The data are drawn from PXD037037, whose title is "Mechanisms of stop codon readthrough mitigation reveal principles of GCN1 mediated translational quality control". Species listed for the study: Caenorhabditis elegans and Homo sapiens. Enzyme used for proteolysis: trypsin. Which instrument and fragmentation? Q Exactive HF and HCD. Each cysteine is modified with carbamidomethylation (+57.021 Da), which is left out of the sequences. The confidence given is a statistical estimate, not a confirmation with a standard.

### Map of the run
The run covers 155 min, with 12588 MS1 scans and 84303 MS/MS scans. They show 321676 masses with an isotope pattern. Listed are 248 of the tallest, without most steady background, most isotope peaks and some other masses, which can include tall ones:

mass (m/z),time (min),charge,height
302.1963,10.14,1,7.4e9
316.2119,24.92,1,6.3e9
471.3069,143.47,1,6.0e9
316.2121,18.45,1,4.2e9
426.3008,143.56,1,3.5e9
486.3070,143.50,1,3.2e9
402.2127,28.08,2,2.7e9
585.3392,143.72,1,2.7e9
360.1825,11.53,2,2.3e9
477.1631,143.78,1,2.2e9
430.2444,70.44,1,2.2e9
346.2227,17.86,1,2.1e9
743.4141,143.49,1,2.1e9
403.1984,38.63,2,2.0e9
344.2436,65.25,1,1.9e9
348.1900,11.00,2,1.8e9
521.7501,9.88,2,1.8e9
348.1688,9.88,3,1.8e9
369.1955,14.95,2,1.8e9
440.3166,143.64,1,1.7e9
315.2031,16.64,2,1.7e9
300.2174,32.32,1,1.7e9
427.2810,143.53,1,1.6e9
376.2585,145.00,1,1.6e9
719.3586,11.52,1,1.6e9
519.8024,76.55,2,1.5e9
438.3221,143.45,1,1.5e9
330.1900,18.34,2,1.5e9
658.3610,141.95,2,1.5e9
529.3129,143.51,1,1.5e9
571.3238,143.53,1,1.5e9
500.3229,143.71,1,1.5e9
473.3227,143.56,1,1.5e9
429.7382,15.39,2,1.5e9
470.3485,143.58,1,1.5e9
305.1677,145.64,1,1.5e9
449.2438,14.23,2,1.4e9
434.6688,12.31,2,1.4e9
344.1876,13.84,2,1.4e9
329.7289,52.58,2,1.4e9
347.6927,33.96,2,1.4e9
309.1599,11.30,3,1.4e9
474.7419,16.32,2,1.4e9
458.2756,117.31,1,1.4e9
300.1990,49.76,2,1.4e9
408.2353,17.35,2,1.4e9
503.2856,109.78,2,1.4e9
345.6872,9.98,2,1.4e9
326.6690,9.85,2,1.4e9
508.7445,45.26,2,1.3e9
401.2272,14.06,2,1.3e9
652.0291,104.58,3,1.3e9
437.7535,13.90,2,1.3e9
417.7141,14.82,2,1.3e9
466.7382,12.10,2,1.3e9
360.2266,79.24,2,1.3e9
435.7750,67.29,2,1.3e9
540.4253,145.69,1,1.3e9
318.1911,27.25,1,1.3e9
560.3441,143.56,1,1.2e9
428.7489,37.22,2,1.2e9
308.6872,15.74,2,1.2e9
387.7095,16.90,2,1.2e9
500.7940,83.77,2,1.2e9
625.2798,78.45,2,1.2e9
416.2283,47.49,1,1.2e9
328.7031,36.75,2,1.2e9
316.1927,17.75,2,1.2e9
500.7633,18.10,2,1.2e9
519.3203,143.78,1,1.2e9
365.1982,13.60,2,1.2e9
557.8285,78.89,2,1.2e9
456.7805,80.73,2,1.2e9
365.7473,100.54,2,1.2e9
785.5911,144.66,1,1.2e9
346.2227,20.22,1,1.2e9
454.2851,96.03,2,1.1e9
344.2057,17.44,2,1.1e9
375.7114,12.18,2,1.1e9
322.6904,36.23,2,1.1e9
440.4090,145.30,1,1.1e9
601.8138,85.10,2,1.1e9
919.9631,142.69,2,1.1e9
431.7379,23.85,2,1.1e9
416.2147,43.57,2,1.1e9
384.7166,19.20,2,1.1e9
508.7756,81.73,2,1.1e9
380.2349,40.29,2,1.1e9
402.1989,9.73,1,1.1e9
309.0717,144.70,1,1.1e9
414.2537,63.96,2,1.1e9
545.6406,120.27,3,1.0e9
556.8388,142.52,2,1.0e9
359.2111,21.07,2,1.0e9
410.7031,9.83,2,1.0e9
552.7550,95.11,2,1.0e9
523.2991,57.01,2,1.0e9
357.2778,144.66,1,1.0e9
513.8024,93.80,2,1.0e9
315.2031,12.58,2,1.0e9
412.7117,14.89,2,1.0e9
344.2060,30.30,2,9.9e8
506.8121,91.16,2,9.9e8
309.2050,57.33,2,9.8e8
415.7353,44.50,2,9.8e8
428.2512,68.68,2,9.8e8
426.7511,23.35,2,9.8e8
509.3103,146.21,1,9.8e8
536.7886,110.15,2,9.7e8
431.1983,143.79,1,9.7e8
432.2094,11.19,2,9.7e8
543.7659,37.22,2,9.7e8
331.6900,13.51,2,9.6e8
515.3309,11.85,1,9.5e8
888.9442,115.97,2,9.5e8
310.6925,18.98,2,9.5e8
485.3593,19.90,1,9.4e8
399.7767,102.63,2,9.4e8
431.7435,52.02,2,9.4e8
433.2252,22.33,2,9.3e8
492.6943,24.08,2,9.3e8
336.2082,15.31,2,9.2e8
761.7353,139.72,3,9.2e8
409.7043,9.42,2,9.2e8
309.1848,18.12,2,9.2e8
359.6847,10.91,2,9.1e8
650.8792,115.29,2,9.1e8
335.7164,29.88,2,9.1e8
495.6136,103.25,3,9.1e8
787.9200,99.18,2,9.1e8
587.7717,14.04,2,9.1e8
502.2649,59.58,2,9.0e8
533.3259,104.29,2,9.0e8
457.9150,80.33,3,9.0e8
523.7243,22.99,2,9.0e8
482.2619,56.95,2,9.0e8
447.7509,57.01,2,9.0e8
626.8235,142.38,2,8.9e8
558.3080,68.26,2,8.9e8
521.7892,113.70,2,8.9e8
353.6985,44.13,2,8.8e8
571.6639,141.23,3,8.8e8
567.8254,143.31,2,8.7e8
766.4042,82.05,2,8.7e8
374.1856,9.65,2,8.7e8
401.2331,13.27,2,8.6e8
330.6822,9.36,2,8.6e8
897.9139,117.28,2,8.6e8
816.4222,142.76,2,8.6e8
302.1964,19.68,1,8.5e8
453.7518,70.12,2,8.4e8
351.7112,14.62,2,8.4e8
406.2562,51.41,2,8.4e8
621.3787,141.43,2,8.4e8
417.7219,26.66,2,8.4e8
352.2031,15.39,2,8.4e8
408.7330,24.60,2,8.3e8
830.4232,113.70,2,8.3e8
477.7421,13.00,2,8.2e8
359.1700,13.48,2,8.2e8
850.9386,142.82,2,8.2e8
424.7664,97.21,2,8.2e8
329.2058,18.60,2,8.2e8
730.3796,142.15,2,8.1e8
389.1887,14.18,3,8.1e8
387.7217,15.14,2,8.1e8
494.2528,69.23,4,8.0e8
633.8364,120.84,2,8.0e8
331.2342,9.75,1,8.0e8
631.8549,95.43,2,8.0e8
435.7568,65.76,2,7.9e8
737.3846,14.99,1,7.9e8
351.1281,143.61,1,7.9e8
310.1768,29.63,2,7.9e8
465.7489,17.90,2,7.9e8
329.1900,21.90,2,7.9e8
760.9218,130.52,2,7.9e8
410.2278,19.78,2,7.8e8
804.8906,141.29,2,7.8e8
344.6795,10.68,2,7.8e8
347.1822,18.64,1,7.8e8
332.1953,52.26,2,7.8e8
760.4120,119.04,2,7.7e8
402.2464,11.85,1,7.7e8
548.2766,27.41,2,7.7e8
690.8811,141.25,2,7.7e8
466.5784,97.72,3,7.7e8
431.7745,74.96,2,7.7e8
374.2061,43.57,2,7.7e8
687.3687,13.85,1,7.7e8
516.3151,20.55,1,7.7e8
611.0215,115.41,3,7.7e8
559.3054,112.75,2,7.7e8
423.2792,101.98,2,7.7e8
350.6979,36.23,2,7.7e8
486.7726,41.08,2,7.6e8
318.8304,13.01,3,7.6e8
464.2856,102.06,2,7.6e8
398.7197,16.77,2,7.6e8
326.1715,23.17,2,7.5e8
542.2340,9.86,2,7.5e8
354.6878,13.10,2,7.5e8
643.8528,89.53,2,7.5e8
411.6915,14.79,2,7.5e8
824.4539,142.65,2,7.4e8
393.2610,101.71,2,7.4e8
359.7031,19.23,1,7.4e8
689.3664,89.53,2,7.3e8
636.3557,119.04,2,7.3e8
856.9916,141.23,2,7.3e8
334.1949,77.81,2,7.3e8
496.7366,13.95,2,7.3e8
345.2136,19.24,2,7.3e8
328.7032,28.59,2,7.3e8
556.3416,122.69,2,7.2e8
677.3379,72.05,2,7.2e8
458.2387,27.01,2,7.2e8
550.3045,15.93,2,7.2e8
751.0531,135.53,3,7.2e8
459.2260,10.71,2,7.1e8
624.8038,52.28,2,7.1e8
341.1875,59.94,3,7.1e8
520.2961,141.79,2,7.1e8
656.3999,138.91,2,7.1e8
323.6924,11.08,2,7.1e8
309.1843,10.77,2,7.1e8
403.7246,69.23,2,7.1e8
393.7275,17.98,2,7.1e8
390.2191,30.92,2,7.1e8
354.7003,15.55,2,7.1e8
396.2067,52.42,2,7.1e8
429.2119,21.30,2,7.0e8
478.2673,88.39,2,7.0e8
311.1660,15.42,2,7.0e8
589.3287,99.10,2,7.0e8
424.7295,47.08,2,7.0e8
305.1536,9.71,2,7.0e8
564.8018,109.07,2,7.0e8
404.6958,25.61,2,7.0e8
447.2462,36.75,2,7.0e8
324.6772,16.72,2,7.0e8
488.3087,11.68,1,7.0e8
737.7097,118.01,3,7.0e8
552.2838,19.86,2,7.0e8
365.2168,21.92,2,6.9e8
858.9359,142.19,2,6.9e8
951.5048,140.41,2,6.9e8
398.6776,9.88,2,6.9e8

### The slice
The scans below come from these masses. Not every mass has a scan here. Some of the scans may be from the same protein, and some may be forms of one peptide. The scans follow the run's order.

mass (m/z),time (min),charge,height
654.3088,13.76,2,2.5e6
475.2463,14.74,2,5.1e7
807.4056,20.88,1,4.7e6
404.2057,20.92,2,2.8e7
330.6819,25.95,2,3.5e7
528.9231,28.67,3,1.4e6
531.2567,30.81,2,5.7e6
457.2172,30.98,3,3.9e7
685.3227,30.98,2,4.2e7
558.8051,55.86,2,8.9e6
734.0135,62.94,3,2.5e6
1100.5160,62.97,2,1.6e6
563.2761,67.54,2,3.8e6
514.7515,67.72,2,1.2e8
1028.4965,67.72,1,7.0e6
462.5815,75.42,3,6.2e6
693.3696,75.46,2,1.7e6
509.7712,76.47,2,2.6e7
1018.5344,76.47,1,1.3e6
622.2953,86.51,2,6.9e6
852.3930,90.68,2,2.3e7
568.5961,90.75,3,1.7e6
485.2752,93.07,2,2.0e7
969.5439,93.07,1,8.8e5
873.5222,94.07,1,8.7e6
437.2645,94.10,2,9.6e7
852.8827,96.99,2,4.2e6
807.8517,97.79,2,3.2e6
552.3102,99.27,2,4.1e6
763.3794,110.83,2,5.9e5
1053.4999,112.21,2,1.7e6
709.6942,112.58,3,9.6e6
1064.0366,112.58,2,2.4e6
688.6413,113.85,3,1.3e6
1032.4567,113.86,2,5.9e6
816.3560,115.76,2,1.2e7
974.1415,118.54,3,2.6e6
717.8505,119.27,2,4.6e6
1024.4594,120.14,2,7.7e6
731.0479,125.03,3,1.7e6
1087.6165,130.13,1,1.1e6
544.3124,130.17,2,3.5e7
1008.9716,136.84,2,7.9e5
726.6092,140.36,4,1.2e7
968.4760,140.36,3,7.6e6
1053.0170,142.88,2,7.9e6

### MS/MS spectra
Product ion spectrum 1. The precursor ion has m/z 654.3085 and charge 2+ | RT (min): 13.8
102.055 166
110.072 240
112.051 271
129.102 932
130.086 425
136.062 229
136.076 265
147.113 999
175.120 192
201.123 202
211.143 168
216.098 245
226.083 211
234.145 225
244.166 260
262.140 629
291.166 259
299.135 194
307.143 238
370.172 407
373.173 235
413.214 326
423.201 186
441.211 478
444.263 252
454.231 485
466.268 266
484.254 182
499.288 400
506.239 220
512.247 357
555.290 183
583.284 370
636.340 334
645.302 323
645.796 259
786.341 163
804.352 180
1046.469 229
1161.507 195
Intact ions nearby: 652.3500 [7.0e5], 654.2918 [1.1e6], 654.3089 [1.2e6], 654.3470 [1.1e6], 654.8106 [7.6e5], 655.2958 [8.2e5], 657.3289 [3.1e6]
First choice: QREDSTSIEDK, probability 90%
Source protein: Structural maintenance of chromosomes protein 5 (smc-5, Q18237)
Annotation: E immonium 102.055, y1-H2O+ 129.102, y1-NH3+ 130.086, y1+ 147.113, y2+ 262.140, y3-H2O+ 373.173, precursor-H2O++ 645.302, precursor-NH3++ 645.796, b7-H2O+ 786.341, b7+ 804.352, b9+ 1046.469, b10+ 1161.507

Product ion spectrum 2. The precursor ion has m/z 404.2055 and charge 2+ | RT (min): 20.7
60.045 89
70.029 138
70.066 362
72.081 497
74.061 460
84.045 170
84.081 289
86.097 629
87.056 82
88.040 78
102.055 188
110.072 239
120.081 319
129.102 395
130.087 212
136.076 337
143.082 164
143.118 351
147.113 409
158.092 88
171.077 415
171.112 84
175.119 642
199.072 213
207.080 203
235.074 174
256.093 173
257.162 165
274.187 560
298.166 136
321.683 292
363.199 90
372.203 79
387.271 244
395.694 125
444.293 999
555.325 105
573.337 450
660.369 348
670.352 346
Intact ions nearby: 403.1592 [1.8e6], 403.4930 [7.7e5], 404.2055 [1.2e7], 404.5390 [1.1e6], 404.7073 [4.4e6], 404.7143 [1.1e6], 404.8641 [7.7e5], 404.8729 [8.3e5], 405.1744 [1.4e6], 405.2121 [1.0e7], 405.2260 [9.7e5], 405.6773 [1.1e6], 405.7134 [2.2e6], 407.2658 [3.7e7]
First choice: M(ox)SEGIVR, probability 99%
Source protein: Protein unc-87 (unc-87, P37806)
Annotation: S immonium 60.045, V immonium 72.081, E-H2O immonium 84.045, L/I immonium 86.097, E immonium 102.055, internal-GI-CO 143.118, y1-NH3+ 158.092, b2-CH4SO+ 171.077, internal-GI 171.112, y1+ 175.119, a2+ 207.080, b2+ 235.074, y2-NH3+ 257.162, y2+ 274.187, y6-H2O++ 321.683, y3+ 387.271, precursor-NH3++ 395.694, y4+ 444.293, y5-H2O+ 555.325, y5+ 573.337, y6+ 660.369

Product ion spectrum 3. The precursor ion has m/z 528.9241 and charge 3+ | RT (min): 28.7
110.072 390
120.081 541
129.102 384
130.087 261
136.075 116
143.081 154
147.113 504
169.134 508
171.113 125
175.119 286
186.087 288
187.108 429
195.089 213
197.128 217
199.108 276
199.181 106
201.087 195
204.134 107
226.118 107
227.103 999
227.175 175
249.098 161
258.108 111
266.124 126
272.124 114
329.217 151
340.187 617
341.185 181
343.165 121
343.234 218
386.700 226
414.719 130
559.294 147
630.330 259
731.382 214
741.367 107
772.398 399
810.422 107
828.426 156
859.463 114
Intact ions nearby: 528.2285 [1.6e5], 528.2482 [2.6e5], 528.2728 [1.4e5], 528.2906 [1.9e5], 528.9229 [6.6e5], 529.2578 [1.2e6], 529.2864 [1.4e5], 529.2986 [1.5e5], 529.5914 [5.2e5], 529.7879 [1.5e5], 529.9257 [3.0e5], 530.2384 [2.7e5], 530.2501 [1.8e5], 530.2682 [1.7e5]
First choice: QHNETFPTAQQQR, probability 99%
Source protein: V-SNARE coiled-coil homology domain-containing protein (vamp-7, Q95XH1)
Annotation: H immonium 110.072, F immonium 120.081, y1+ 175.119, b2-NH3+ 249.098, b2+ 266.124, y7++ 414.719, y4+ 559.294, y5+ 630.330, y6+ 731.382, y7-H2O+ 810.422, y7+ 828.426

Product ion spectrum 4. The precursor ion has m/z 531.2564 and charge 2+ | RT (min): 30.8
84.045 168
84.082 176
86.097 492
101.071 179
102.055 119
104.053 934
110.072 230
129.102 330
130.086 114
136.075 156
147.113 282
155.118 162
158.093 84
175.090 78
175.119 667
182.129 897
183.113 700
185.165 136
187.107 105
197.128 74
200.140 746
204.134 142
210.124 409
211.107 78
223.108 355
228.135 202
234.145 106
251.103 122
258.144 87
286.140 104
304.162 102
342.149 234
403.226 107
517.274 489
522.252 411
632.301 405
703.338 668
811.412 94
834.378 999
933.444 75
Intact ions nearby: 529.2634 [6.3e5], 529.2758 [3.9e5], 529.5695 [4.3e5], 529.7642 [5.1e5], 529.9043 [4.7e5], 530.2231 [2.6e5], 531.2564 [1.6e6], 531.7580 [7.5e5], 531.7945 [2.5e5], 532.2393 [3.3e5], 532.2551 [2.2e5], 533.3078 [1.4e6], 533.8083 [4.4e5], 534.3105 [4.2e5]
First choice: QVMADNVER, probability 99%
Source protein: V-SNARE coiled-coil homology domain-containing protein (vamp-7, Q95XH1)
Annotation: E-H2O immonium 84.045, a1+ 101.071, E immonium 102.055, M immonium 104.053, y1-NH3+ 158.093, y1+ 175.119, a2+ 200.140, b2-H2O+ 210.124, b2-NH3+ 211.107, b2+ 228.135, y2+ 304.162, b3-NH3+ 342.149, y4+ 517.274, precursor-H2O++ 522.252, y5+ 632.301, y6+ 703.338, y7+ 834.378, y8+ 933.444

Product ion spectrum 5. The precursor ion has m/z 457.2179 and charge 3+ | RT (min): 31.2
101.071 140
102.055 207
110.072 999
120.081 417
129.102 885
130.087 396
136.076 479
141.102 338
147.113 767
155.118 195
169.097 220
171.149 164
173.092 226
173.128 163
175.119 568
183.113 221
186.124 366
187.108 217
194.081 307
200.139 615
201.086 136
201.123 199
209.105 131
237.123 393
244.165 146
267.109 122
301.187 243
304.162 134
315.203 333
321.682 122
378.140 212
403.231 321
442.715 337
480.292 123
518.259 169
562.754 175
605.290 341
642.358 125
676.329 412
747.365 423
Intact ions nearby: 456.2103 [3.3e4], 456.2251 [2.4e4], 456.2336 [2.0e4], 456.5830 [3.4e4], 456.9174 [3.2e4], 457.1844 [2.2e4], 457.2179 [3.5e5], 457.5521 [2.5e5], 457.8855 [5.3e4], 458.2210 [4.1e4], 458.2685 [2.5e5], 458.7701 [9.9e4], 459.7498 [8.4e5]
First choice: NIEEHAASDVER, probability 99%
Source protein: Rab8 (rab-8, G5EFC1)
Annotation: E immonium 102.055, H immonium 110.072, y1+ 175.119, a2+ 200.139, y2+ 304.162, y3+ 403.231, y8++ 442.715, y4+ 518.259, y10-H2O++ 562.754, y5+ 605.290, y6+ 676.329, y7+ 747.365

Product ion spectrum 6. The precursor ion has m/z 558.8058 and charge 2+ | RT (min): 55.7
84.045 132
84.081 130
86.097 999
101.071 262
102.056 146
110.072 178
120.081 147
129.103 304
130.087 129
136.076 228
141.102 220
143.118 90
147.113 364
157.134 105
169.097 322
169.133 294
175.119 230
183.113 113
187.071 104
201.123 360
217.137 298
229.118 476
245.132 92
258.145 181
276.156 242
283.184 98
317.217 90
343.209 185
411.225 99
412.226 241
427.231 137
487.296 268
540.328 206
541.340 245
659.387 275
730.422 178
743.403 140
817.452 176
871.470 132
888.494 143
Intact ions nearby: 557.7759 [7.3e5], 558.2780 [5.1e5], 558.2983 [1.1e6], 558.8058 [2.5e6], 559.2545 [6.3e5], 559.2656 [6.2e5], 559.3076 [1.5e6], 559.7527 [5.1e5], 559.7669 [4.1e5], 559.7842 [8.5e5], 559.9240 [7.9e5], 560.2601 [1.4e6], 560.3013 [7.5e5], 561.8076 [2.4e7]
First choice: LDASAGTAAAIR, probability 90%
Source protein: CUB-like domain-containing protein (CELE_K08D8.6, G5ECH9)
Annotation: L/I immonium 86.097, y1+ 175.119, a2+ 201.123, b2+ 229.118, y7+ 659.387, y8+ 730.422, y9+ 817.452, y10-NH3+ 871.470, y10+ 888.494

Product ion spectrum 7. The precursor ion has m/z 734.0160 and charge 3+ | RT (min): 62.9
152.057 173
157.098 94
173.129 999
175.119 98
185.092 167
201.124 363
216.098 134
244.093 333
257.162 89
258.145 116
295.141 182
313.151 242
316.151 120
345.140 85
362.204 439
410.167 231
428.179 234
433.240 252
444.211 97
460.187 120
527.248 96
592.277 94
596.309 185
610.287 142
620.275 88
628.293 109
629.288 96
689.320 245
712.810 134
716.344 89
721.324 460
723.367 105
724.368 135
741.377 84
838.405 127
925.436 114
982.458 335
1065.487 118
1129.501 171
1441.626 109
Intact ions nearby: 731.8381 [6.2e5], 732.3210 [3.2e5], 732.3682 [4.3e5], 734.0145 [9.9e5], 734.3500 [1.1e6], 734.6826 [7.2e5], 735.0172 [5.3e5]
First choice: SIDQTTIPSQM(ox)GSNQYASQK, probability 98%
Source protein: Protein unc-87 (unc-87, P37806)
Annotation: internal-PS-CO 157.098, a2+ 173.129, internal-PS 185.092, b2+ 201.124, internal-SQ 216.098, internal-DQ 244.093, y2-H2O+ 257.162, y2-NH3+ 258.145, internal-PSQ-H2O 295.141, internal-PSQ 313.151, b3+ 316.151, internal-DQT 345.140, y3+ 362.204, y4+ 433.240, b4+ 444.211, internal-PSQM(ox) 460.187, b5-H2O+ 527.248, y5+ 596.309, y11-H2O++ 620.275, b6-H2O+ 628.293, y11++ 629.288, y13-CH4SO++ 689.320, y13-NH3++ 712.810, y13++ 721.324, y6+ 724.368, b7-H2O+ 741.377, y7+ 838.405, y8+ 925.436, y9+ 982.458, y10+ 1129.501, y13+ 1441.626

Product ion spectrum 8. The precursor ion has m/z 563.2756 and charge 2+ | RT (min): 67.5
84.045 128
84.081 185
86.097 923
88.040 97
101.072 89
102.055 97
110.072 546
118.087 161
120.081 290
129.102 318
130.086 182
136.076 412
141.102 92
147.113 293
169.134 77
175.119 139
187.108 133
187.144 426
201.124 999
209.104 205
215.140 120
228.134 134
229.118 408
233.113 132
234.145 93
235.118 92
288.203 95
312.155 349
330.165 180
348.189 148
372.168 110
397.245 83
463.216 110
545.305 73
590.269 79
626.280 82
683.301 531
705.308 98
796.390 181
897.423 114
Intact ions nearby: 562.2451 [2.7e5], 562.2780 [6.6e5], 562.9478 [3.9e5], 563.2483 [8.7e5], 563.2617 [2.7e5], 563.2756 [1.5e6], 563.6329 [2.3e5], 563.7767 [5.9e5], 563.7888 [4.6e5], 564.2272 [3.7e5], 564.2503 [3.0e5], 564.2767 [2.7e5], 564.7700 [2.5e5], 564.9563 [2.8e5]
First choice: DLTIGYDNSK, probability 99%
Source protein: Phosphoglucomutase-2 (pgm-2, O45934)
Annotation: K-NH3 immonium 84.081, L/I immonium 86.097, a1+ 88.040, y1-H2O+ 129.102, y1-NH3+ 130.086, Y immonium 136.076, y1+ 147.113, internal-LT-CO 187.144, a2+ 201.124, internal-LT 215.140, b2+ 229.118, y2+ 234.145, b3-H2O+ 312.155, b3+ 330.165, y3+ 348.189, y4+ 463.216, y5+ 626.280, y6+ 683.301, y7+ 796.390, y8+ 897.423

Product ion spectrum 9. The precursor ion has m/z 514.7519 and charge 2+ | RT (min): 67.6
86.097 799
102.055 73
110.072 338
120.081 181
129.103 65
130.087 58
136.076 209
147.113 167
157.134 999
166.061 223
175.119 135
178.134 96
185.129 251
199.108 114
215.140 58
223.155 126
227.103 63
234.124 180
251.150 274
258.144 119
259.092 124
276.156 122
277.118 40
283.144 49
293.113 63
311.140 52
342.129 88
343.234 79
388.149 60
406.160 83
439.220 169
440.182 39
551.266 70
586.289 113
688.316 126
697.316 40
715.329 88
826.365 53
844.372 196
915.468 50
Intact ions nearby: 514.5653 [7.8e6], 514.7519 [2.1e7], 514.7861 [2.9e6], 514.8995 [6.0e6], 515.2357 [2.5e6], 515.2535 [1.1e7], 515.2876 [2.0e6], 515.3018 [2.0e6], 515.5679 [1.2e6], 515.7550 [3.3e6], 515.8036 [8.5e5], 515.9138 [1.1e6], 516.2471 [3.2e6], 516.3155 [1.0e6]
First choice: ALEEFYEK, probability 99%
Source protein: V-type proton ATPase catalytic subunit A (vha-13, Q9XW92)
Annotation: L/I immonium 86.097, E immonium 102.055, F immonium 120.081, y1-H2O+ 129.103, y1-NH3+ 130.087, Y immonium 136.076, y1+ 147.113, a2+ 157.134, b2+ 185.129, y2-H2O+ 258.144, internal-EE 259.092, y2+ 276.156, internal-EF 277.118, internal-FY-CO 283.144, internal-YE 293.113, internal-FY 311.140, internal-EEF-H2O 388.149, internal-EEF 406.160, y3+ 439.220, internal-EFY 440.182, y4+ 586.289, y5-H2O+ 697.316, y5+ 715.329, y6-H2O+ 826.365, y6+ 844.372

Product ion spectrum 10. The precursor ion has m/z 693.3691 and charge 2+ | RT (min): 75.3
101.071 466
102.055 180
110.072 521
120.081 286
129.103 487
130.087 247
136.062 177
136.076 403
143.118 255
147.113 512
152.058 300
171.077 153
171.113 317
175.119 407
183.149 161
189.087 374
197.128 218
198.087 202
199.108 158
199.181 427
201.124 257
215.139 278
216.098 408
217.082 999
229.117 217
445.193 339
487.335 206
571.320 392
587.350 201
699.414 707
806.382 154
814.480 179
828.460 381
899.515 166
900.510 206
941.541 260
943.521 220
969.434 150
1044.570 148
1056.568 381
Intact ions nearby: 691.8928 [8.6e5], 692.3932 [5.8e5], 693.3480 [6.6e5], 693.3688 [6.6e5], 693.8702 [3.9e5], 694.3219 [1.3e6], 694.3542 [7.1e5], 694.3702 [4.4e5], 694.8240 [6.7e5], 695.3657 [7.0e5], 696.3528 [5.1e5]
First choice: SEIDIEPDAIRK, probability 99%
Source protein: DreBriN 1/DreBriN-like (Where Drebrin is from Developmentally REgulated BRaIN protein) family homolog (dbn-1, Q9XUT0)
Annotation: E immonium 102.055, y1-H2O+ 129.103, y1-NH3+ 130.087, y1+ 147.113, a2+ 189.087, b2+ 217.082, b4+ 445.193, y4+ 487.335, y6+ 699.414, y7+ 828.460, y8+ 941.541, y9+ 1056.568

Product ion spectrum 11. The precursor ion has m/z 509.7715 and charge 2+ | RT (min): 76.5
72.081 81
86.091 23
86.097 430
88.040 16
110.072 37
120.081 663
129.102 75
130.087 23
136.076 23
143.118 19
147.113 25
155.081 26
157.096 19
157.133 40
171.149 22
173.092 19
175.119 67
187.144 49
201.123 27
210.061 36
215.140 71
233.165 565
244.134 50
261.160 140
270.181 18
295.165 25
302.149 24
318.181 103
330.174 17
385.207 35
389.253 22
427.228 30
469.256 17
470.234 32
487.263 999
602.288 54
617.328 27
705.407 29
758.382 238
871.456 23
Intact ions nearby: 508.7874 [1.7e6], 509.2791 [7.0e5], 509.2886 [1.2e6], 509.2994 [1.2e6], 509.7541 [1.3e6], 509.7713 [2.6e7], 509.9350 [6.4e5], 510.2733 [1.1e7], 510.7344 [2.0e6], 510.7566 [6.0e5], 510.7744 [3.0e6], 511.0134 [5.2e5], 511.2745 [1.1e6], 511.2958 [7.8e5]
First choice: FLGVDPGTGR, probability 99%
Source protein: Calpain clp-1 (clp-1, P34308)
Annotation: V immonium 72.081, L/I immonium 86.097, D immonium 88.040, F immonium 120.081, internal-GV-CO 129.102, internal-PG 155.081, internal-GV 157.096, y1+ 175.119, a2+ 233.165, y5++ 244.134, b2+ 261.160, internal-LGV 270.181, b3+ 318.181, internal-LGVD 385.207, y9-H2O++ 427.228, y5-H2O+ 469.256, y5-NH3+ 470.234, y5+ 487.263, y6+ 602.288, y8+ 758.382, y9+ 871.456

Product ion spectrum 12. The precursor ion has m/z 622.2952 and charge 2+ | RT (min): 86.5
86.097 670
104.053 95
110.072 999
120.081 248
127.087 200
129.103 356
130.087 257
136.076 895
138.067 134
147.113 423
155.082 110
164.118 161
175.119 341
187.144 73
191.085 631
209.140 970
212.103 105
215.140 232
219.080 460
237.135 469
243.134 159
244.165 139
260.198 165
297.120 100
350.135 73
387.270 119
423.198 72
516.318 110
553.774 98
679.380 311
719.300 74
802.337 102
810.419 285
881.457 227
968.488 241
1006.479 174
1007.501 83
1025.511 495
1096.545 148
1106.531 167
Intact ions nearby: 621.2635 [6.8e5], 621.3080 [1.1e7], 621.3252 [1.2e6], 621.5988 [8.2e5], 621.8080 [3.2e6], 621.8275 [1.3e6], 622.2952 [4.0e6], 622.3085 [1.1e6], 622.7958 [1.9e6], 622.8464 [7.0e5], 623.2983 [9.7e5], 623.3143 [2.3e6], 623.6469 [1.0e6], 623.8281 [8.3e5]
First choice: M(ox)AGSAMYELVR, probability 99%
Source protein: V-type proton ATPase catalytic subunit A (vha-13, Q9XW92)
Annotation: L/I immonium 86.097, M immonium 104.053, Y immonium 136.076, b2-CH4SO+ 155.082, y1+ 175.119, a2+ 191.085, b3-CH4SO+ 212.103, internal-EL-CO 215.140, b2+ 219.080, internal-EL 243.134, y3+ 387.270, y4+ 516.318, y5+ 679.380, y6+ 810.419, y7+ 881.457, y8+ 968.488, y9-H2O+ 1007.501, y9+ 1025.511, y10+ 1096.545

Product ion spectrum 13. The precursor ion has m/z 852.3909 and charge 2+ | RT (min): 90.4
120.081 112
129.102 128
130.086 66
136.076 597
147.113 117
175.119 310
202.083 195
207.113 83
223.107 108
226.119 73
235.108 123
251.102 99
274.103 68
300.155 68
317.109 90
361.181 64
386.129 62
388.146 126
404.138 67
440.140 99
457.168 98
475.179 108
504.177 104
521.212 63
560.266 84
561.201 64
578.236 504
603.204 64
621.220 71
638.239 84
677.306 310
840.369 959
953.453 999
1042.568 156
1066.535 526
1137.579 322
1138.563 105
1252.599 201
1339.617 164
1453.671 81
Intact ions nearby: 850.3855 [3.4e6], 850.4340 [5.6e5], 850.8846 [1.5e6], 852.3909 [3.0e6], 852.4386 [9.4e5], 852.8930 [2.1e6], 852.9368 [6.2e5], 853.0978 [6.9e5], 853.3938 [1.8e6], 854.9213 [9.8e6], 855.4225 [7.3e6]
First choice: YSNSDAIIYVGCGER, probability 99%
Source protein: V-type proton ATPase catalytic subunit A (vha-13, Q9XW92)
Annotation: Y immonium 136.076, y1+ 175.119, internal-SN 202.083, a2+ 223.107, b2+ 251.102, internal-SDA 274.103, internal-DAI 300.155, internal-NSD 317.109, y3+ 361.181, internal-NSDA 388.146, internal-SNSD 404.138, y4+ 521.212, y5-NH3+ 561.201, y5+ 578.236, b6-NH3+ 621.220, b6+ 638.239, y6+ 677.306, y7+ 840.369, y8+ 953.453, y9+ 1066.535, y10+ 1137.579, y11+ 1252.599, y12+ 1339.617, y13+ 1453.671

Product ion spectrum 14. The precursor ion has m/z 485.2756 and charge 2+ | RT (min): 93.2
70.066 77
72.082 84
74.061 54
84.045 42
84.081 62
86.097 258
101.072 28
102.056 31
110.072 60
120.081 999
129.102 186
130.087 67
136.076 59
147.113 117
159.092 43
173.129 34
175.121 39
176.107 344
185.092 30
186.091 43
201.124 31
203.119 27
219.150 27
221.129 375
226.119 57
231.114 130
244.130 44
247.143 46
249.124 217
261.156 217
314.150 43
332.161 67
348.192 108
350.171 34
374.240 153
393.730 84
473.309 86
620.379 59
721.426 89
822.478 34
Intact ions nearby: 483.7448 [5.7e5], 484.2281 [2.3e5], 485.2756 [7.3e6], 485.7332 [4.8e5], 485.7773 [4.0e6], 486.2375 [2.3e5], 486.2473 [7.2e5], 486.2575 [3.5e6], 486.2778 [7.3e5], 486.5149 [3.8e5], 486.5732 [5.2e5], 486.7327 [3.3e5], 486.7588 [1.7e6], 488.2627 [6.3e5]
First choice: FTTFVLNK, probability 99%
Source protein: CUB-like domain-containing protein (CELE_K08D8.6, G5ECH9)
Annotation: V immonium 72.082, T immonium 74.061, K-NH3 immonium 84.081, L/I immonium 86.097, F immonium 120.081, y1-H2O+ 129.102, y1-NH3+ 130.087, y1+ 147.113, internal-FV-CO 219.150, a2+ 221.129, b2-H2O+ 231.114, y2-NH3+ 244.130, internal-FV 247.143, b2+ 249.124, y2+ 261.156, b3-H2O+ 332.161, internal-TFV 348.192, b3+ 350.171, y3+ 374.240, y4+ 473.309, y5+ 620.379, y6+ 721.426, y7+ 822.478

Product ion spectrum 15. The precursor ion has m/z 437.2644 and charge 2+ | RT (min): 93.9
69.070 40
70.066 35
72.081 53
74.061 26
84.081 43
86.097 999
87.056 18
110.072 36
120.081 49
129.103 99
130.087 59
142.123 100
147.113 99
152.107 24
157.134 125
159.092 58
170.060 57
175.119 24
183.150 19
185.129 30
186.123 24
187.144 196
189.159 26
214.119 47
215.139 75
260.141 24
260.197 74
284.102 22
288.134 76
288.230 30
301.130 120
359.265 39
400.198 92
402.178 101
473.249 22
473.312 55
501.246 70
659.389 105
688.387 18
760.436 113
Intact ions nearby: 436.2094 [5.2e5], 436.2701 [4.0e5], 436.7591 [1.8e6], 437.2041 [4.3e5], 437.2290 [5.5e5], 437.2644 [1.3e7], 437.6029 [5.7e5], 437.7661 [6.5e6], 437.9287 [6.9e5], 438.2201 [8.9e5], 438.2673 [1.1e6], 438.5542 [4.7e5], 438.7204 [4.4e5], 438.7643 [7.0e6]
First choice: ITWNVIK, probability 99%
Source protein: V-type proton ATPase catalytic subunit A (vha-13, Q9XW92)
Annotation: V immonium 72.081, T immonium 74.061, K-NH3 immonium 84.081, L/I immonium 86.097, N immonium 87.056, y1-H2O+ 129.103, y1-NH3+ 130.087, y1+ 147.113, W immonium 159.092, internal-NV-CO 186.123, a2+ 187.144, internal-NV 214.119, b2+ 215.139, internal-TW-CO 260.141, y2+ 260.197, internal-TW 288.134, internal-WN 301.130, y3+ 359.265, internal-WNV 400.198, internal-TWN 402.178, y4+ 473.312, internal-TWNV 501.246, y5+ 659.389, y6+ 760.436

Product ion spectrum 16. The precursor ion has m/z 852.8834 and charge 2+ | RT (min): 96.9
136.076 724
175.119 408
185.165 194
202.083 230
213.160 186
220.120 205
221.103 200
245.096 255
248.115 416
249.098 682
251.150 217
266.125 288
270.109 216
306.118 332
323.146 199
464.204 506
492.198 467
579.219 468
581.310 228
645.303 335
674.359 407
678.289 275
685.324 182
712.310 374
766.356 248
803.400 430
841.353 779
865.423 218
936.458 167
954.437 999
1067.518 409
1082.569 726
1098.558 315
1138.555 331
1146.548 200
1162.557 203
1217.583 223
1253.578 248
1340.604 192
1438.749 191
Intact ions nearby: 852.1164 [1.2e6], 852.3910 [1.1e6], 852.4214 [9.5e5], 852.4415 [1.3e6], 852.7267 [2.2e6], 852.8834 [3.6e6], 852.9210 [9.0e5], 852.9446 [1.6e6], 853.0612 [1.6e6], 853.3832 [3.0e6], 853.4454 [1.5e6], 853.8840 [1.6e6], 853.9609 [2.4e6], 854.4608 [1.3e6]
First choice: no peptide assigned

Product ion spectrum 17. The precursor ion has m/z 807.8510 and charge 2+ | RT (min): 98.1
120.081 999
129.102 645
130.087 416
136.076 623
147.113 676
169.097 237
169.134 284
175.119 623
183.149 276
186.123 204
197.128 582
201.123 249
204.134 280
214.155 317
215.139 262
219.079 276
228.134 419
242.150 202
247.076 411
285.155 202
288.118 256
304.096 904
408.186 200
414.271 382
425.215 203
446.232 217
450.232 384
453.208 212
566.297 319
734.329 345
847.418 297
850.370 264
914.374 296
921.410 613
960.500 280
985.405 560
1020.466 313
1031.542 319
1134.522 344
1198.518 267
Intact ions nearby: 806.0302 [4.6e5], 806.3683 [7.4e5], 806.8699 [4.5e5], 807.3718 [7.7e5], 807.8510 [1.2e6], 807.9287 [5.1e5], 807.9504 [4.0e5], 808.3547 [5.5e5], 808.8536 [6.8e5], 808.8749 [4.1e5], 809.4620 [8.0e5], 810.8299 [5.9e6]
First choice: DMGLNVAMM(ox)ADSTSR, probability 60%; DMGLNVAM(ox)MADSTSR, probability 35%
Source protein: V-type proton ATPase catalytic subunit A (vha-13, Q9XW92)
Annotation for the first candidate: y1+ 175.119, a2+ 219.079, b2+ 247.076, internal-GLN 285.155, b3+ 304.096, y4+ 450.232, y8-CH4SO+ 850.370, y8+ 914.374, y9-CH4SO+ 921.410, y9+ 985.405, y11-CH4SO+ 1134.522, y11+ 1198.518

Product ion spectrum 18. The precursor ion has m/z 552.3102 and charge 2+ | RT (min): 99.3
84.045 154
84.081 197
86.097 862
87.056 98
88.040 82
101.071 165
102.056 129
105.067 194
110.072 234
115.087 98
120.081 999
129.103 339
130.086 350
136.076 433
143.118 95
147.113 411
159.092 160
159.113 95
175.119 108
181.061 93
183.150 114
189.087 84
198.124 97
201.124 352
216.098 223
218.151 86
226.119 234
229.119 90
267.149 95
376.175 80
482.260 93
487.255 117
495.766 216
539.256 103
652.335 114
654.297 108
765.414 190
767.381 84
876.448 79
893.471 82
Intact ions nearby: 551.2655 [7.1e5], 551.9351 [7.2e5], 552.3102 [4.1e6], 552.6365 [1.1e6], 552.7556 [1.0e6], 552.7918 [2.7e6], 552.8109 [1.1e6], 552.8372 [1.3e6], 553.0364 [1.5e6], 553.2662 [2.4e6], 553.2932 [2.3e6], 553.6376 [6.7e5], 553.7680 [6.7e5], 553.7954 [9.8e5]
First choice: LPQLLDNYK, probability 99%
Source protein: Transducer of Cdc42-dependent actin assembly protein 1 homolog (toca-1, Q19253)
Annotation: Q-NH3 immonium 84.045, K-NH3 immonium 84.081, L/I immonium 86.097, N immonium 87.056, D immonium 88.040, Q immonium 101.071, y1-H2O+ 129.103, y1-NH3+ 130.086, Y immonium 136.076, y1+ 147.113, a2+ 183.150, y8-NH3++ 487.255, y8++ 495.766, y5+ 652.335, y6+ 765.414, y7-NH3+ 876.448, y7+ 893.471

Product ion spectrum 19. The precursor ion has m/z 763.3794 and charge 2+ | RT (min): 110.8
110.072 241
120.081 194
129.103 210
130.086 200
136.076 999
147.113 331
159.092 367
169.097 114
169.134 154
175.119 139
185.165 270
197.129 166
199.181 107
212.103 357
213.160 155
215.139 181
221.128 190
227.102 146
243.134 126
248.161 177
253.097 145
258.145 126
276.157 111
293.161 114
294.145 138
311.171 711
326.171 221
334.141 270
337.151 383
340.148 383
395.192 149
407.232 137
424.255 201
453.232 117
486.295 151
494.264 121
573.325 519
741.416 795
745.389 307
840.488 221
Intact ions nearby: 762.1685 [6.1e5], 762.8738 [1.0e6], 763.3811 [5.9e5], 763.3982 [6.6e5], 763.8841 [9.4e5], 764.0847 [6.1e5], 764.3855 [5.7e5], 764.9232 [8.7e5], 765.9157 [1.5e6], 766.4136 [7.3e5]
First choice: STYWM(ox)VPAPEVTK with an M+1 precursor, probability 95%
Source protein: Phosphoglucomutase-2 (pgm-2, O45934)
Annotation: y1-H2O+ 129.103, y1-NH3+ 130.086, Y immonium 136.076, y1+ 147.113, W immonium 159.092, y2+ 248.161, internal-PEV 326.171, b3-H2O+ 334.141, internal-PAPE 395.192, y9++ 494.264, y5+ 573.325, y7+ 741.416, y8+ 840.488

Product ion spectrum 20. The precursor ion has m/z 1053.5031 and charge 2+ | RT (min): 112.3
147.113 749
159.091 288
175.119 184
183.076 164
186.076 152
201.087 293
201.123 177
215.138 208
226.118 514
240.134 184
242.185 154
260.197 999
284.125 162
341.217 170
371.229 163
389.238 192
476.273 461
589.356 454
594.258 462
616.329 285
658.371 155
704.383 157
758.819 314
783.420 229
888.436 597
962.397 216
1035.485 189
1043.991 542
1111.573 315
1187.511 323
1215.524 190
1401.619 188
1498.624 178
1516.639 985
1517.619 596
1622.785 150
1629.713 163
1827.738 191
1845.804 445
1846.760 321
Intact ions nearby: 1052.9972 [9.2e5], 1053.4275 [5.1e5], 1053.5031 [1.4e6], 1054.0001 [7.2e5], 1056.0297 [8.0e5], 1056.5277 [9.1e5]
First choice: EAEPQPRDEYWDLSELK with an M+1 precursor, probability 99%
Source protein: Phosphoglucomutase-2 (pgm-2, O45934)
Annotation: y1+ 147.113, W immonium 159.091, b2-H2O+ 183.076, b2+ 201.087, internal-LS 201.123, internal-PQ 226.118, y2-H2O+ 242.185, y2+ 260.197, y3-H2O+ 371.229, y3+ 389.238, y4+ 476.273, y5+ 589.356, y6+ 704.383, b12++ 758.819, y14++ 888.436, precursor-H2O++ 1043.991, b10+ 1215.524, b11+ 1401.619, b12-H2O+ 1498.624, b12+ 1516.639, b13+ 1629.713, b15+ 1845.804

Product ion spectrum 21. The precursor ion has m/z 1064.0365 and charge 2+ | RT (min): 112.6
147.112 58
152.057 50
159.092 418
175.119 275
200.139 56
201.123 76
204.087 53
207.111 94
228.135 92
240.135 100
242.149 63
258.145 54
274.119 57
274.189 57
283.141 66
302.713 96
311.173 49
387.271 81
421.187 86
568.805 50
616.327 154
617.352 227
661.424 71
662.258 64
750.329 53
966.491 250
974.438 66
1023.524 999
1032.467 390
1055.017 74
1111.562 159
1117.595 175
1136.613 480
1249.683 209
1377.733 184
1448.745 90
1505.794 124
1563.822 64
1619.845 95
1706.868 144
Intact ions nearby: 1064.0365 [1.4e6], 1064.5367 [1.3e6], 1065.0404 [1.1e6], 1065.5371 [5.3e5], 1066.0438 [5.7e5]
First choice: AYWSNGAQIIGPHDTEIVR, probability 99%
Source protein: Phosphoglucomutase-2 (pgm-2, O45934)
Annotation: W immonium 159.092, y1+ 175.119, a2+ 207.111, internal-QI 242.149, internal-WS 274.119, y2+ 274.189, y3+ 387.271, b3+ 421.187, y10++ 568.805, y5+ 617.352, b6-NH3+ 662.258, b7+ 750.329, y8+ 966.491, b9-NH3+ 974.438, y9+ 1023.524, precursor-H2O++ 1055.017, y10+ 1136.613, y11+ 1249.683, y12+ 1377.733, y14+ 1505.794, y15+ 1619.845, y16+ 1706.868

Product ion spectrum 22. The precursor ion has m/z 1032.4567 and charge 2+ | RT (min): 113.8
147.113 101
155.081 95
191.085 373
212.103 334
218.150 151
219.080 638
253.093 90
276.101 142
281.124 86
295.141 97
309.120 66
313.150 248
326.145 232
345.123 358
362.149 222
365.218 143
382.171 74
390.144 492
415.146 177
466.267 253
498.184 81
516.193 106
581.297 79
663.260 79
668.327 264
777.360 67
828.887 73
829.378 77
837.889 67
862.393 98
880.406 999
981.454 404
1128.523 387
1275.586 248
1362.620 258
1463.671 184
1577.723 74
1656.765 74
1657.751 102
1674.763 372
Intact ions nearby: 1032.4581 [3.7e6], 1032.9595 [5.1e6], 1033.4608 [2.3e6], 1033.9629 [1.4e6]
First choice: M(ox)AGNPNTSFFTPDSDTFAK, probability 99%
Source protein: Putative steroid dehydrogenase 1 (stdh-1, Q17703)
Annotation: y1+ 147.113, b2-CH4SO+ 155.081, a2+ 191.085, b3-CH4SO+ 212.103, y2+ 218.150, b2+ 219.080, b3+ 276.101, internal-PNT-H2O 295.141, internal-PNT 313.150, b4-CH4SO+ 326.145, a4+ 362.149, y3+ 365.218, b4+ 390.144, internal-PDSD 415.146, y4+ 466.267, internal-PDSDT 516.193, y5+ 581.297, internal-PDSDTF 663.260, y6+ 668.327, y15-H2O++ 828.887, y15-NH3++ 829.378, y15++ 837.889, y8-H2O+ 862.393, y8+ 880.406, y9+ 981.454, y10+ 1128.523, y11+ 1275.586, y12+ 1362.620, y13+ 1463.671, y14+ 1577.723, y15-H2O+ 1656.765, y15-NH3+ 1657.751, y15+ 1674.763

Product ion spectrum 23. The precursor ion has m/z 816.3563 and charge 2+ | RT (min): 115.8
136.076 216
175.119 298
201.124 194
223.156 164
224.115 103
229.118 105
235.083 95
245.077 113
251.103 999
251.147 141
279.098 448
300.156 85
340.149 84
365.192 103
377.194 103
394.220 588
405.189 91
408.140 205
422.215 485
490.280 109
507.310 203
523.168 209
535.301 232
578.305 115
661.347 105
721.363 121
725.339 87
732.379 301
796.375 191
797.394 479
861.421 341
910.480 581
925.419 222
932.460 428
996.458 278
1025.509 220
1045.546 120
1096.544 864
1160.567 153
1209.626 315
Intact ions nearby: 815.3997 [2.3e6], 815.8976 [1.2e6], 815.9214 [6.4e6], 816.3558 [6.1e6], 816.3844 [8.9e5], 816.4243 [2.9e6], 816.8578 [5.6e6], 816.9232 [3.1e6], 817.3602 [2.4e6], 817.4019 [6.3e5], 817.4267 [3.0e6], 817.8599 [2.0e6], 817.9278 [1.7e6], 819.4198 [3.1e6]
First choice: DYEDLAEAM(ox)ANAFR, probability 99%
Source protein: V-type proton ATPase catalytic subunit A (vha-13, Q9XW92)
Annotation: Y immonium 136.076, y1+ 175.119, a2+ 251.103, b2+ 279.098, internal-DLA 300.156, b3+ 408.140, b4+ 523.168, y5+ 578.305, y6+ 725.339, y7-CH4SO+ 732.379, y7+ 796.375, y8-CH4SO+ 861.421, y8+ 925.419, y9-CH4SO+ 932.460, y9+ 996.458, y10-CH4SO+ 1045.546, y11-CH4SO+ 1160.567

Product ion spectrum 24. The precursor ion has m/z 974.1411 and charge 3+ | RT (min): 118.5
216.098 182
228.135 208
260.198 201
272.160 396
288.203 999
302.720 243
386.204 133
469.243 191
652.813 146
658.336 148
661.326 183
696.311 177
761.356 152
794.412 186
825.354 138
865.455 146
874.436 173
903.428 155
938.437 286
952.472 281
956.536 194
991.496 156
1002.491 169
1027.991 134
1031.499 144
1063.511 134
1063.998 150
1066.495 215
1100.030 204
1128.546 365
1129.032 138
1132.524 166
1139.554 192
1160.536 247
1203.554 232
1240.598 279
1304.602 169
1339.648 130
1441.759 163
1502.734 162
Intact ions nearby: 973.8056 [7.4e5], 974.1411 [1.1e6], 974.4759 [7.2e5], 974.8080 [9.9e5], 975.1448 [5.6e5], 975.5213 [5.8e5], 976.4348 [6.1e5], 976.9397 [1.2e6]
First choice: SALNTIGHASQTTGYITHQIECEM(ox)LK with an M+1 precursor, probability 99%
Source protein: Putative steroid dehydrogenase 1 (stdh-1, Q17703)
Annotation: internal-NT 216.098, internal-LN 228.135, y2+ 260.198, b3+ 272.160, b4+ 386.204, b5-H2O+ 469.243, y10++ 652.813, b14-H2O++ 661.326, y5+ 696.311, y6-CH4SO+ 761.356, b8+ 794.412, y6+ 825.354, b9+ 865.455, y7-CH4SO+ 874.436, y7+ 938.437, b10+ 952.472, b19++ 991.496, y8-CH4SO+ 1002.491, y17++ 1027.991, y18-CH4SO++ 1031.499, y18++ 1063.511, y8+ 1066.495, y20-CH4SO++ 1128.546, y9-CH4SO+ 1139.554, y20++ 1160.536, y9+ 1203.554, y10-CH4SO+ 1240.598, y10+ 1304.602, b14+ 1339.648, b15+ 1502.734

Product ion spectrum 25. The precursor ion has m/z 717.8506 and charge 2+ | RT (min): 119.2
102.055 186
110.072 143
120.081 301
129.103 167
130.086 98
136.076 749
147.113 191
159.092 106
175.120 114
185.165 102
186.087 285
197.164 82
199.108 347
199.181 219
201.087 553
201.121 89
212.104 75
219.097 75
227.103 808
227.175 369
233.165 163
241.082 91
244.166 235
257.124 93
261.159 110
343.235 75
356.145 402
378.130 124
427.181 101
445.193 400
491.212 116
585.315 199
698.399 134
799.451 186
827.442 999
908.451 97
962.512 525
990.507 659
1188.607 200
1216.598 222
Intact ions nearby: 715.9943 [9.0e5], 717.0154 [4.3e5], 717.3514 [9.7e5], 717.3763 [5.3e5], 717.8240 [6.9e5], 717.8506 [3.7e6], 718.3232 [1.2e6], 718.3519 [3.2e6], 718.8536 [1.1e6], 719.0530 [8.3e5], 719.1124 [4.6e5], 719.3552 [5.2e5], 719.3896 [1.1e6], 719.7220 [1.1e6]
First choice: RIWELEYPEEA, probability 99%
Source protein: Protein unc-87 (unc-87, P37806)
Annotation: E immonium 102.055, Y immonium 136.076, W immonium 159.092, internal-PE-CO 199.108, y2-H2O+ 201.087, y2+ 219.097, internal-PE 227.103, internal-PEE 356.145, y4-H2O+ 427.181, y4+ 445.193, b4+ 585.315, b5+ 698.399, a6+ 799.451, b6+ 827.442, a7+ 962.512, b7+ 990.507, a9+ 1188.607, b9+ 1216.598

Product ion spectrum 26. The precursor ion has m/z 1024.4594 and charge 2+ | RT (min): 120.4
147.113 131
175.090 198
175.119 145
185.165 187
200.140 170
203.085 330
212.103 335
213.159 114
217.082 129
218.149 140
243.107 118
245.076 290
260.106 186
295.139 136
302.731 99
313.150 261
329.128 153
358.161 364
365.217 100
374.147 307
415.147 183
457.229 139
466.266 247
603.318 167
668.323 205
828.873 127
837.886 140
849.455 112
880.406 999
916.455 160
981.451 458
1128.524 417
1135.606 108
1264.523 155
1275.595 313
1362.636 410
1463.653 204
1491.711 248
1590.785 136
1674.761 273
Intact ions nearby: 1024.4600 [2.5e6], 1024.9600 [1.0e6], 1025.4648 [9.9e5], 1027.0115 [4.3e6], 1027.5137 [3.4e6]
Against scan 22, this peptide measures about 15.99 Da lighter. The peaks in common include that scan's y8+, y9+, y10+, y11+, y12+, y13+, y15+ and y15++. Shifted by that mass: that scan's b2+ to 203.085, b3+ to 260.106, b4+ to 374.147.
First choice: MAGNPNTSFFTPDSDTFAK, probability 99%
Source protein: Putative steroid dehydrogenase 1 (stdh-1, Q17703)
Annotation: y1+ 147.113, a2+ 175.090, y2-H2O+ 200.140, b2+ 203.085, internal-NP 212.103, internal-DT 217.082, y2+ 218.149, internal-AGN 243.107, b3+ 260.106, internal-PNT-H2O 295.139, internal-PNT 313.150, y3+ 365.217, b4+ 374.147, internal-PDSD 415.147, y4+ 466.266, y6+ 668.323, y15-H2O++ 828.873, y15++ 837.886, y8+ 880.406, y9+ 981.451, y10+ 1128.524, y11+ 1275.595, y12+ 1362.636, y13+ 1463.653, y15+ 1674.761

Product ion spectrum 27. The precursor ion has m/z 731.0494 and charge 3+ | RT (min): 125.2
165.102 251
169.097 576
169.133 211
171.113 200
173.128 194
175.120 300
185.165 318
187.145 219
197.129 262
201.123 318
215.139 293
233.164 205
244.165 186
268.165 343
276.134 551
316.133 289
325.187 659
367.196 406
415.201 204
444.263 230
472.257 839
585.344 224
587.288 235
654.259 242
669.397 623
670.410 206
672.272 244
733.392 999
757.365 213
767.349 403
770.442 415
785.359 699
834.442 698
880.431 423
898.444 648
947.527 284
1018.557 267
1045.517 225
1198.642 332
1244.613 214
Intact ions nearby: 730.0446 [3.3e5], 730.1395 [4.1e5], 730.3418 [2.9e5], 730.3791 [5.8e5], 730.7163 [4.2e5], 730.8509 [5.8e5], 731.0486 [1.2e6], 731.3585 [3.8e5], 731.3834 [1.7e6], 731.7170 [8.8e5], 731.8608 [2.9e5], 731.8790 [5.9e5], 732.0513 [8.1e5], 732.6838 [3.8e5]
First choice: EYGHQGIIFQAITPAM(ox)VATK, probability 90%
Source protein: Putative steroid dehydrogenase 1 (stdh-1, Q17703)
Annotation: internal-PA 169.097, internal-GI 171.113, internal-IT-CO 187.145, internal-IT-H2O 197.129, y4-NH3++ 201.123, internal-IT 215.139, internal-FQ 276.134, internal-PAM(ox) 316.133, y7++ 367.196, internal-PAM(ox)V 415.201, b10++ 587.288, b6-H2O+ 654.259, y7-CH4SO+ 669.397, b6+ 672.272, y7+ 733.392, a7+ 757.365, b7-H2O+ 767.349, y8-CH4SO+ 770.442, b7+ 785.359, y8+ 834.442, b8-H2O+ 880.431, b8+ 898.444, y9+ 947.527, y10+ 1018.557, b9+ 1045.517, b11+ 1244.613

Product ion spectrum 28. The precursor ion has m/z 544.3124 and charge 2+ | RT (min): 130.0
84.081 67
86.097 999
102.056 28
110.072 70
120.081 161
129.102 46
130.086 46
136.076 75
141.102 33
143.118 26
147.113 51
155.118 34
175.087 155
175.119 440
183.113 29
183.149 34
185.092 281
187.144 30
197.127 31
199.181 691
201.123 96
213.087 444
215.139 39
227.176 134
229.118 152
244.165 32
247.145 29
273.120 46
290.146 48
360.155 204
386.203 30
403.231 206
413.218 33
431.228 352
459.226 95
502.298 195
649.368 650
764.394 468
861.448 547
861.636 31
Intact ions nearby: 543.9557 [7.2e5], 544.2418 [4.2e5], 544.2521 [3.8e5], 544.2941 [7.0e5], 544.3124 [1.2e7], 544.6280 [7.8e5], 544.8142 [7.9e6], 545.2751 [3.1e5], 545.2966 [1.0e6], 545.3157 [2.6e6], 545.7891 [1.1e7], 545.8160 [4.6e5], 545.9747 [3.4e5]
First choice: LLPDFVIDR, probability 99%
Source protein: Putative steroid dehydrogenase 1 (stdh-1, Q17703) (or a close relative)
Annotation: L/I immonium 86.097, F immonium 120.081, y1+ 175.119, internal-PD-CO 185.092, a2+ 199.181, internal-ID-CO 201.123, internal-PD 213.087, b2+ 227.176, internal-ID 229.118, internal-FV 247.145, y2-NH3+ 273.120, y2+ 290.146, internal-PDF 360.155, y3-NH3+ 386.203, y3+ 403.231, y7++ 431.228, internal-PDFV 459.226, y4+ 502.298, y5+ 649.368, y6+ 764.394, y7+ 861.448

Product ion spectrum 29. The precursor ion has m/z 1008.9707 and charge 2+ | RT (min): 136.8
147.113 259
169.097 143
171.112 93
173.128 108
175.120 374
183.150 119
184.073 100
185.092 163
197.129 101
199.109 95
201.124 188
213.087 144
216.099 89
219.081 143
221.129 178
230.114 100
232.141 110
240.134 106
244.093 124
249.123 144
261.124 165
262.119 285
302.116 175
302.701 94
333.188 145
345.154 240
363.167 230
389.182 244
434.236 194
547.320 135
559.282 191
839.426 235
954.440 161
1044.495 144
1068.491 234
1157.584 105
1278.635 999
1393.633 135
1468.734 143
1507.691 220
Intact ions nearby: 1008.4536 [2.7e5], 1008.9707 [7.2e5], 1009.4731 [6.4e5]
First choice: FNTFNDPLNDYELTTGR, probability 99%
Source protein: SRCR domain-containing protein (C06B8.7, O17575)
Annotation: y1+ 175.120, internal-DP-CO 185.092, internal-DP 213.087, internal-NT 216.099, internal-TF-CO 221.129, y2+ 232.141, internal-TF 249.123, b2+ 262.119, y3+ 333.188, b3-H2O+ 345.154, b3+ 363.167, y4+ 434.236, y5+ 547.320, y7+ 839.426, y9+ 1068.491, y11+ 1278.635, y13+ 1507.691

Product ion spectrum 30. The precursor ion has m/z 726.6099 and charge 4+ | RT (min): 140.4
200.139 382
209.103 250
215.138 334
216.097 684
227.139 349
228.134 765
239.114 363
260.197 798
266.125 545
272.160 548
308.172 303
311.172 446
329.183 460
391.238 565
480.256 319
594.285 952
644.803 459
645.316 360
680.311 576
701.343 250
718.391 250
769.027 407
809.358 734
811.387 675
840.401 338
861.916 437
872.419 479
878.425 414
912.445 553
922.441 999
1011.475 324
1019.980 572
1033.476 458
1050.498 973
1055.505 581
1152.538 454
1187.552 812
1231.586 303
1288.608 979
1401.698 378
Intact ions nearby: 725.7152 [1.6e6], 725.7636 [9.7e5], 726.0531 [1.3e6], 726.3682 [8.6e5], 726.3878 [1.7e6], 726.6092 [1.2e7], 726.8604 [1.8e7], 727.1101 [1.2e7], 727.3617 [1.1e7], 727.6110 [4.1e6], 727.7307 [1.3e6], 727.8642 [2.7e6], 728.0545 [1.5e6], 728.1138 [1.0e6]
First choice: SALNTIGHASQTTGYITHQIECEMLK, probability 99%
Source protein: Putative steroid dehydrogenase 1 (stdh-1, Q17703)
Annotation: internal-LN-CO 200.139, internal-HA 209.103, internal-TI 215.138, internal-NT 216.097, internal-LN 228.134, internal-TH 239.114, y2+ 260.197, internal-HQ 266.125, b3+ 272.160, internal-IGH 308.172, internal-LNT-H2O 311.172, internal-LNT 329.183, y3+ 391.238, internal-ITHQ 480.256, y9++ 594.285, y10++ 644.803, y5+ 680.311, y11++ 701.343, y6+ 809.358, y13++ 811.387, y14++ 861.916, y15++ 912.445, y7+ 922.441, y17-NH3++ 1011.475, y17++ 1019.980, y8-NH3+ 1033.476, y8+ 1050.498, y18++ 1055.505, y20++ 1152.538, y9+ 1187.552, y10+ 1288.608, y11+ 1401.698

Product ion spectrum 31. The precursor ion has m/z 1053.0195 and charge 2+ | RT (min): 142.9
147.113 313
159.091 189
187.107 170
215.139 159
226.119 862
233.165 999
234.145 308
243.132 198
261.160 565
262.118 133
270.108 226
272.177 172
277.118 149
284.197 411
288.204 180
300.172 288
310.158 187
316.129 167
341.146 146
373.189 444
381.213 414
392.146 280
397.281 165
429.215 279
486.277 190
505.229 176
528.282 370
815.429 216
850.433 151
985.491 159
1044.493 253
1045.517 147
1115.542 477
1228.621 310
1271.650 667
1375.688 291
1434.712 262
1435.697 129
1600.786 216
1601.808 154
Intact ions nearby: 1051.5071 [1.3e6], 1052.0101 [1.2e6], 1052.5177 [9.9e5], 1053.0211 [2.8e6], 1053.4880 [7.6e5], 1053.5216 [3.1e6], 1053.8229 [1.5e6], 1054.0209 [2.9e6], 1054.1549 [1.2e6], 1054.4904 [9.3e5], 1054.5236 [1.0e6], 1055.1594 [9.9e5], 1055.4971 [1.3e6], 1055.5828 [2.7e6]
First choice: LFEDPQFLANDSSLFFSK, probability 99%
Source protein: Calpain clp-1 (clp-1, P34308)
Annotation: y1+ 147.113, internal-PQ 226.119, a2+ 233.165, y2+ 234.145, b2+ 261.160, internal-FE 277.118, internal-DPQ 341.146, internal-PQF 373.189, y3+ 381.213, internal-FED 392.146, b4+ 505.229, y4+ 528.282, y7+ 815.429, y9+ 1044.493, y10+ 1115.542, y11+ 1228.621, y12+ 1375.688, y14+ 1600.786

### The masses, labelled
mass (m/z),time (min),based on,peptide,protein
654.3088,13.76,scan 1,QREDSTSIEDK,smc-5
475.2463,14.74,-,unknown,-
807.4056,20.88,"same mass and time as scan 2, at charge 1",M(ox)SEGIVR,unc-87
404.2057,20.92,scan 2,M(ox)SEGIVR,unc-87
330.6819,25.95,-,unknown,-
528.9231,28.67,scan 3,QHNETFPTAQQQR,vamp-7
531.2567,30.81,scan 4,QVMADNVER,vamp-7
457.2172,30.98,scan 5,NIEEHAASDVER,rab-8
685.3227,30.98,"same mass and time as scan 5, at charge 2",NIEEHAASDVER,rab-8
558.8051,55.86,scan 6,LDASAGTAAAIR,CUB-like domain-containing protein (G5ECH9)
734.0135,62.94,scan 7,SIDQTTIPSQM(ox)GSNQYASQK,unc-87
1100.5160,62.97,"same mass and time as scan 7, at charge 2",SIDQTTIPSQM(ox)GSNQYASQK,unc-87
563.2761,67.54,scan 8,DLTIGYDNSK,pgm-2
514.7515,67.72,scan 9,ALEEFYEK,vha-13
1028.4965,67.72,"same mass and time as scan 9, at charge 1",ALEEFYEK,vha-13
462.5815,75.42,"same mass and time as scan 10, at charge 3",SEIDIEPDAIRK,dbn-1
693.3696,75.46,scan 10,SEIDIEPDAIRK,dbn-1
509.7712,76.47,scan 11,FLGVDPGTGR,clp-1
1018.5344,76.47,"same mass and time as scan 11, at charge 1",FLGVDPGTGR,clp-1
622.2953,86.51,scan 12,M(ox)AGSAMYELVR,vha-13
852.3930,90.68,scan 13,YSNSDAIIYVGCGER,vha-13
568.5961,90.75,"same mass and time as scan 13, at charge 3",YSNSDAIIYVGCGER,vha-13
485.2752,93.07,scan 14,FTTFVLNK,CUB-like domain-containing protein (G5ECH9)
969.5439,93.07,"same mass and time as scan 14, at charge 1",FTTFVLNK,CUB-like domain-containing protein (G5ECH9)
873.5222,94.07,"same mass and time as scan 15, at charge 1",ITWNVIK,vha-13
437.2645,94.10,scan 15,ITWNVIK,vha-13
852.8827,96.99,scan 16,unknown,-
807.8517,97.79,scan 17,DMGLNVAMM(ox)ADSTSR (site uncertain),vha-13
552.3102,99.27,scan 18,LPQLLDNYK,toca-1
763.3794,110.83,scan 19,STYWM(ox)VPAPEVTK with an M+1 precursor,pgm-2
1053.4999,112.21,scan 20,EAEPQPRDEYWDLSELK with an M+1 precursor,pgm-2
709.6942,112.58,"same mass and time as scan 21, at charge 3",AYWSNGAQIIGPHDTEIVR,pgm-2
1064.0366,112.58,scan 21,AYWSNGAQIIGPHDTEIVR,pgm-2
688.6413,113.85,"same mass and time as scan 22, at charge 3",M(ox)AGNPNTSFFTPDSDTFAK,stdh-1
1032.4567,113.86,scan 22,M(ox)AGNPNTSFFTPDSDTFAK,stdh-1
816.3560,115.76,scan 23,DYEDLAEAM(ox)ANAFR,vha-13
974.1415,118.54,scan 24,SALNTIGHASQTTGYITHQIECEM(ox)LK with an M+1 precursor,stdh-1
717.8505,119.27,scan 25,RIWELEYPEEA,unc-87
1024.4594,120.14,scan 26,MAGNPNTSFFTPDSDTFAK,stdh-1
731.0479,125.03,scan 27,EYGHQGIIFQAITPAM(ox)VATK,stdh-1
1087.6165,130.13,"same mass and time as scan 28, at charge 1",LLPDFVIDR,stdh-1 (or a close relative)
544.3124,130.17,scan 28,LLPDFVIDR,stdh-1 (or a close relative)
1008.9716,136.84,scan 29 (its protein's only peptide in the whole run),FNTFNDPLNDYELTTGR,C06B8.7 (rests on one peptide)
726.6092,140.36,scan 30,SALNTIGHASQTTGYITHQIECEMLK,stdh-1
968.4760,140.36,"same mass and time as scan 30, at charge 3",SALNTIGHASQTTGYITHQIECEMLK,stdh-1
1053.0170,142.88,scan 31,LFEDPQFLANDSSLFFSK,clp-1

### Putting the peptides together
- Scans 2, 7 and 25: 3 peptides of Protein unc-87 (unc-87, P37806). These scans cover residues 333-339, 425-444 and 548-558 of its 565 residues.
- Scans 3 and 4: 2 peptides of V-SNARE coiled-coil homology domain-containing protein (vamp-7, Q95XH1). These scans cover residues 159-171 and 184-192 of its 261 residues.
- Scans 6 and 14: 2 peptides of CUB-like domain-containing protein (CELE_K08D8.6, G5ECH9). These scans cover residues 276-287 and 338-345 of its 491 residues.
- Scans 8, 19, 20 and 21: 4 peptides of Phosphoglucomutase-2 (pgm-2, O45934). These scans cover residues 162-180, 183-199, 464-476 and 502-511 of its 595 residues.
- Scans 9, 12, 13, 15, 17 and 23: 6 peptides of V-type proton ATPase catalytic subunit A (vha-13, Q9XW92). These scans cover residues 23-33, 255-269, 328-342, 449-456, 554-560 and 589-602 of its 606 residues.
- Scans 11 and 31: 2 peptides of Calpain clp-1 (clp-1, P34308). These scans cover residues 221-230 and 316-333 of its 780 residues.
- Scans 22, 24, 26, 27, 28 and 30: 4 peptides of Putative steroid dehydrogenase 1 (stdh-1, Q17703). These scans cover residues 219-292 of its 314 residues. 1 of the peptides could also come from a close relative.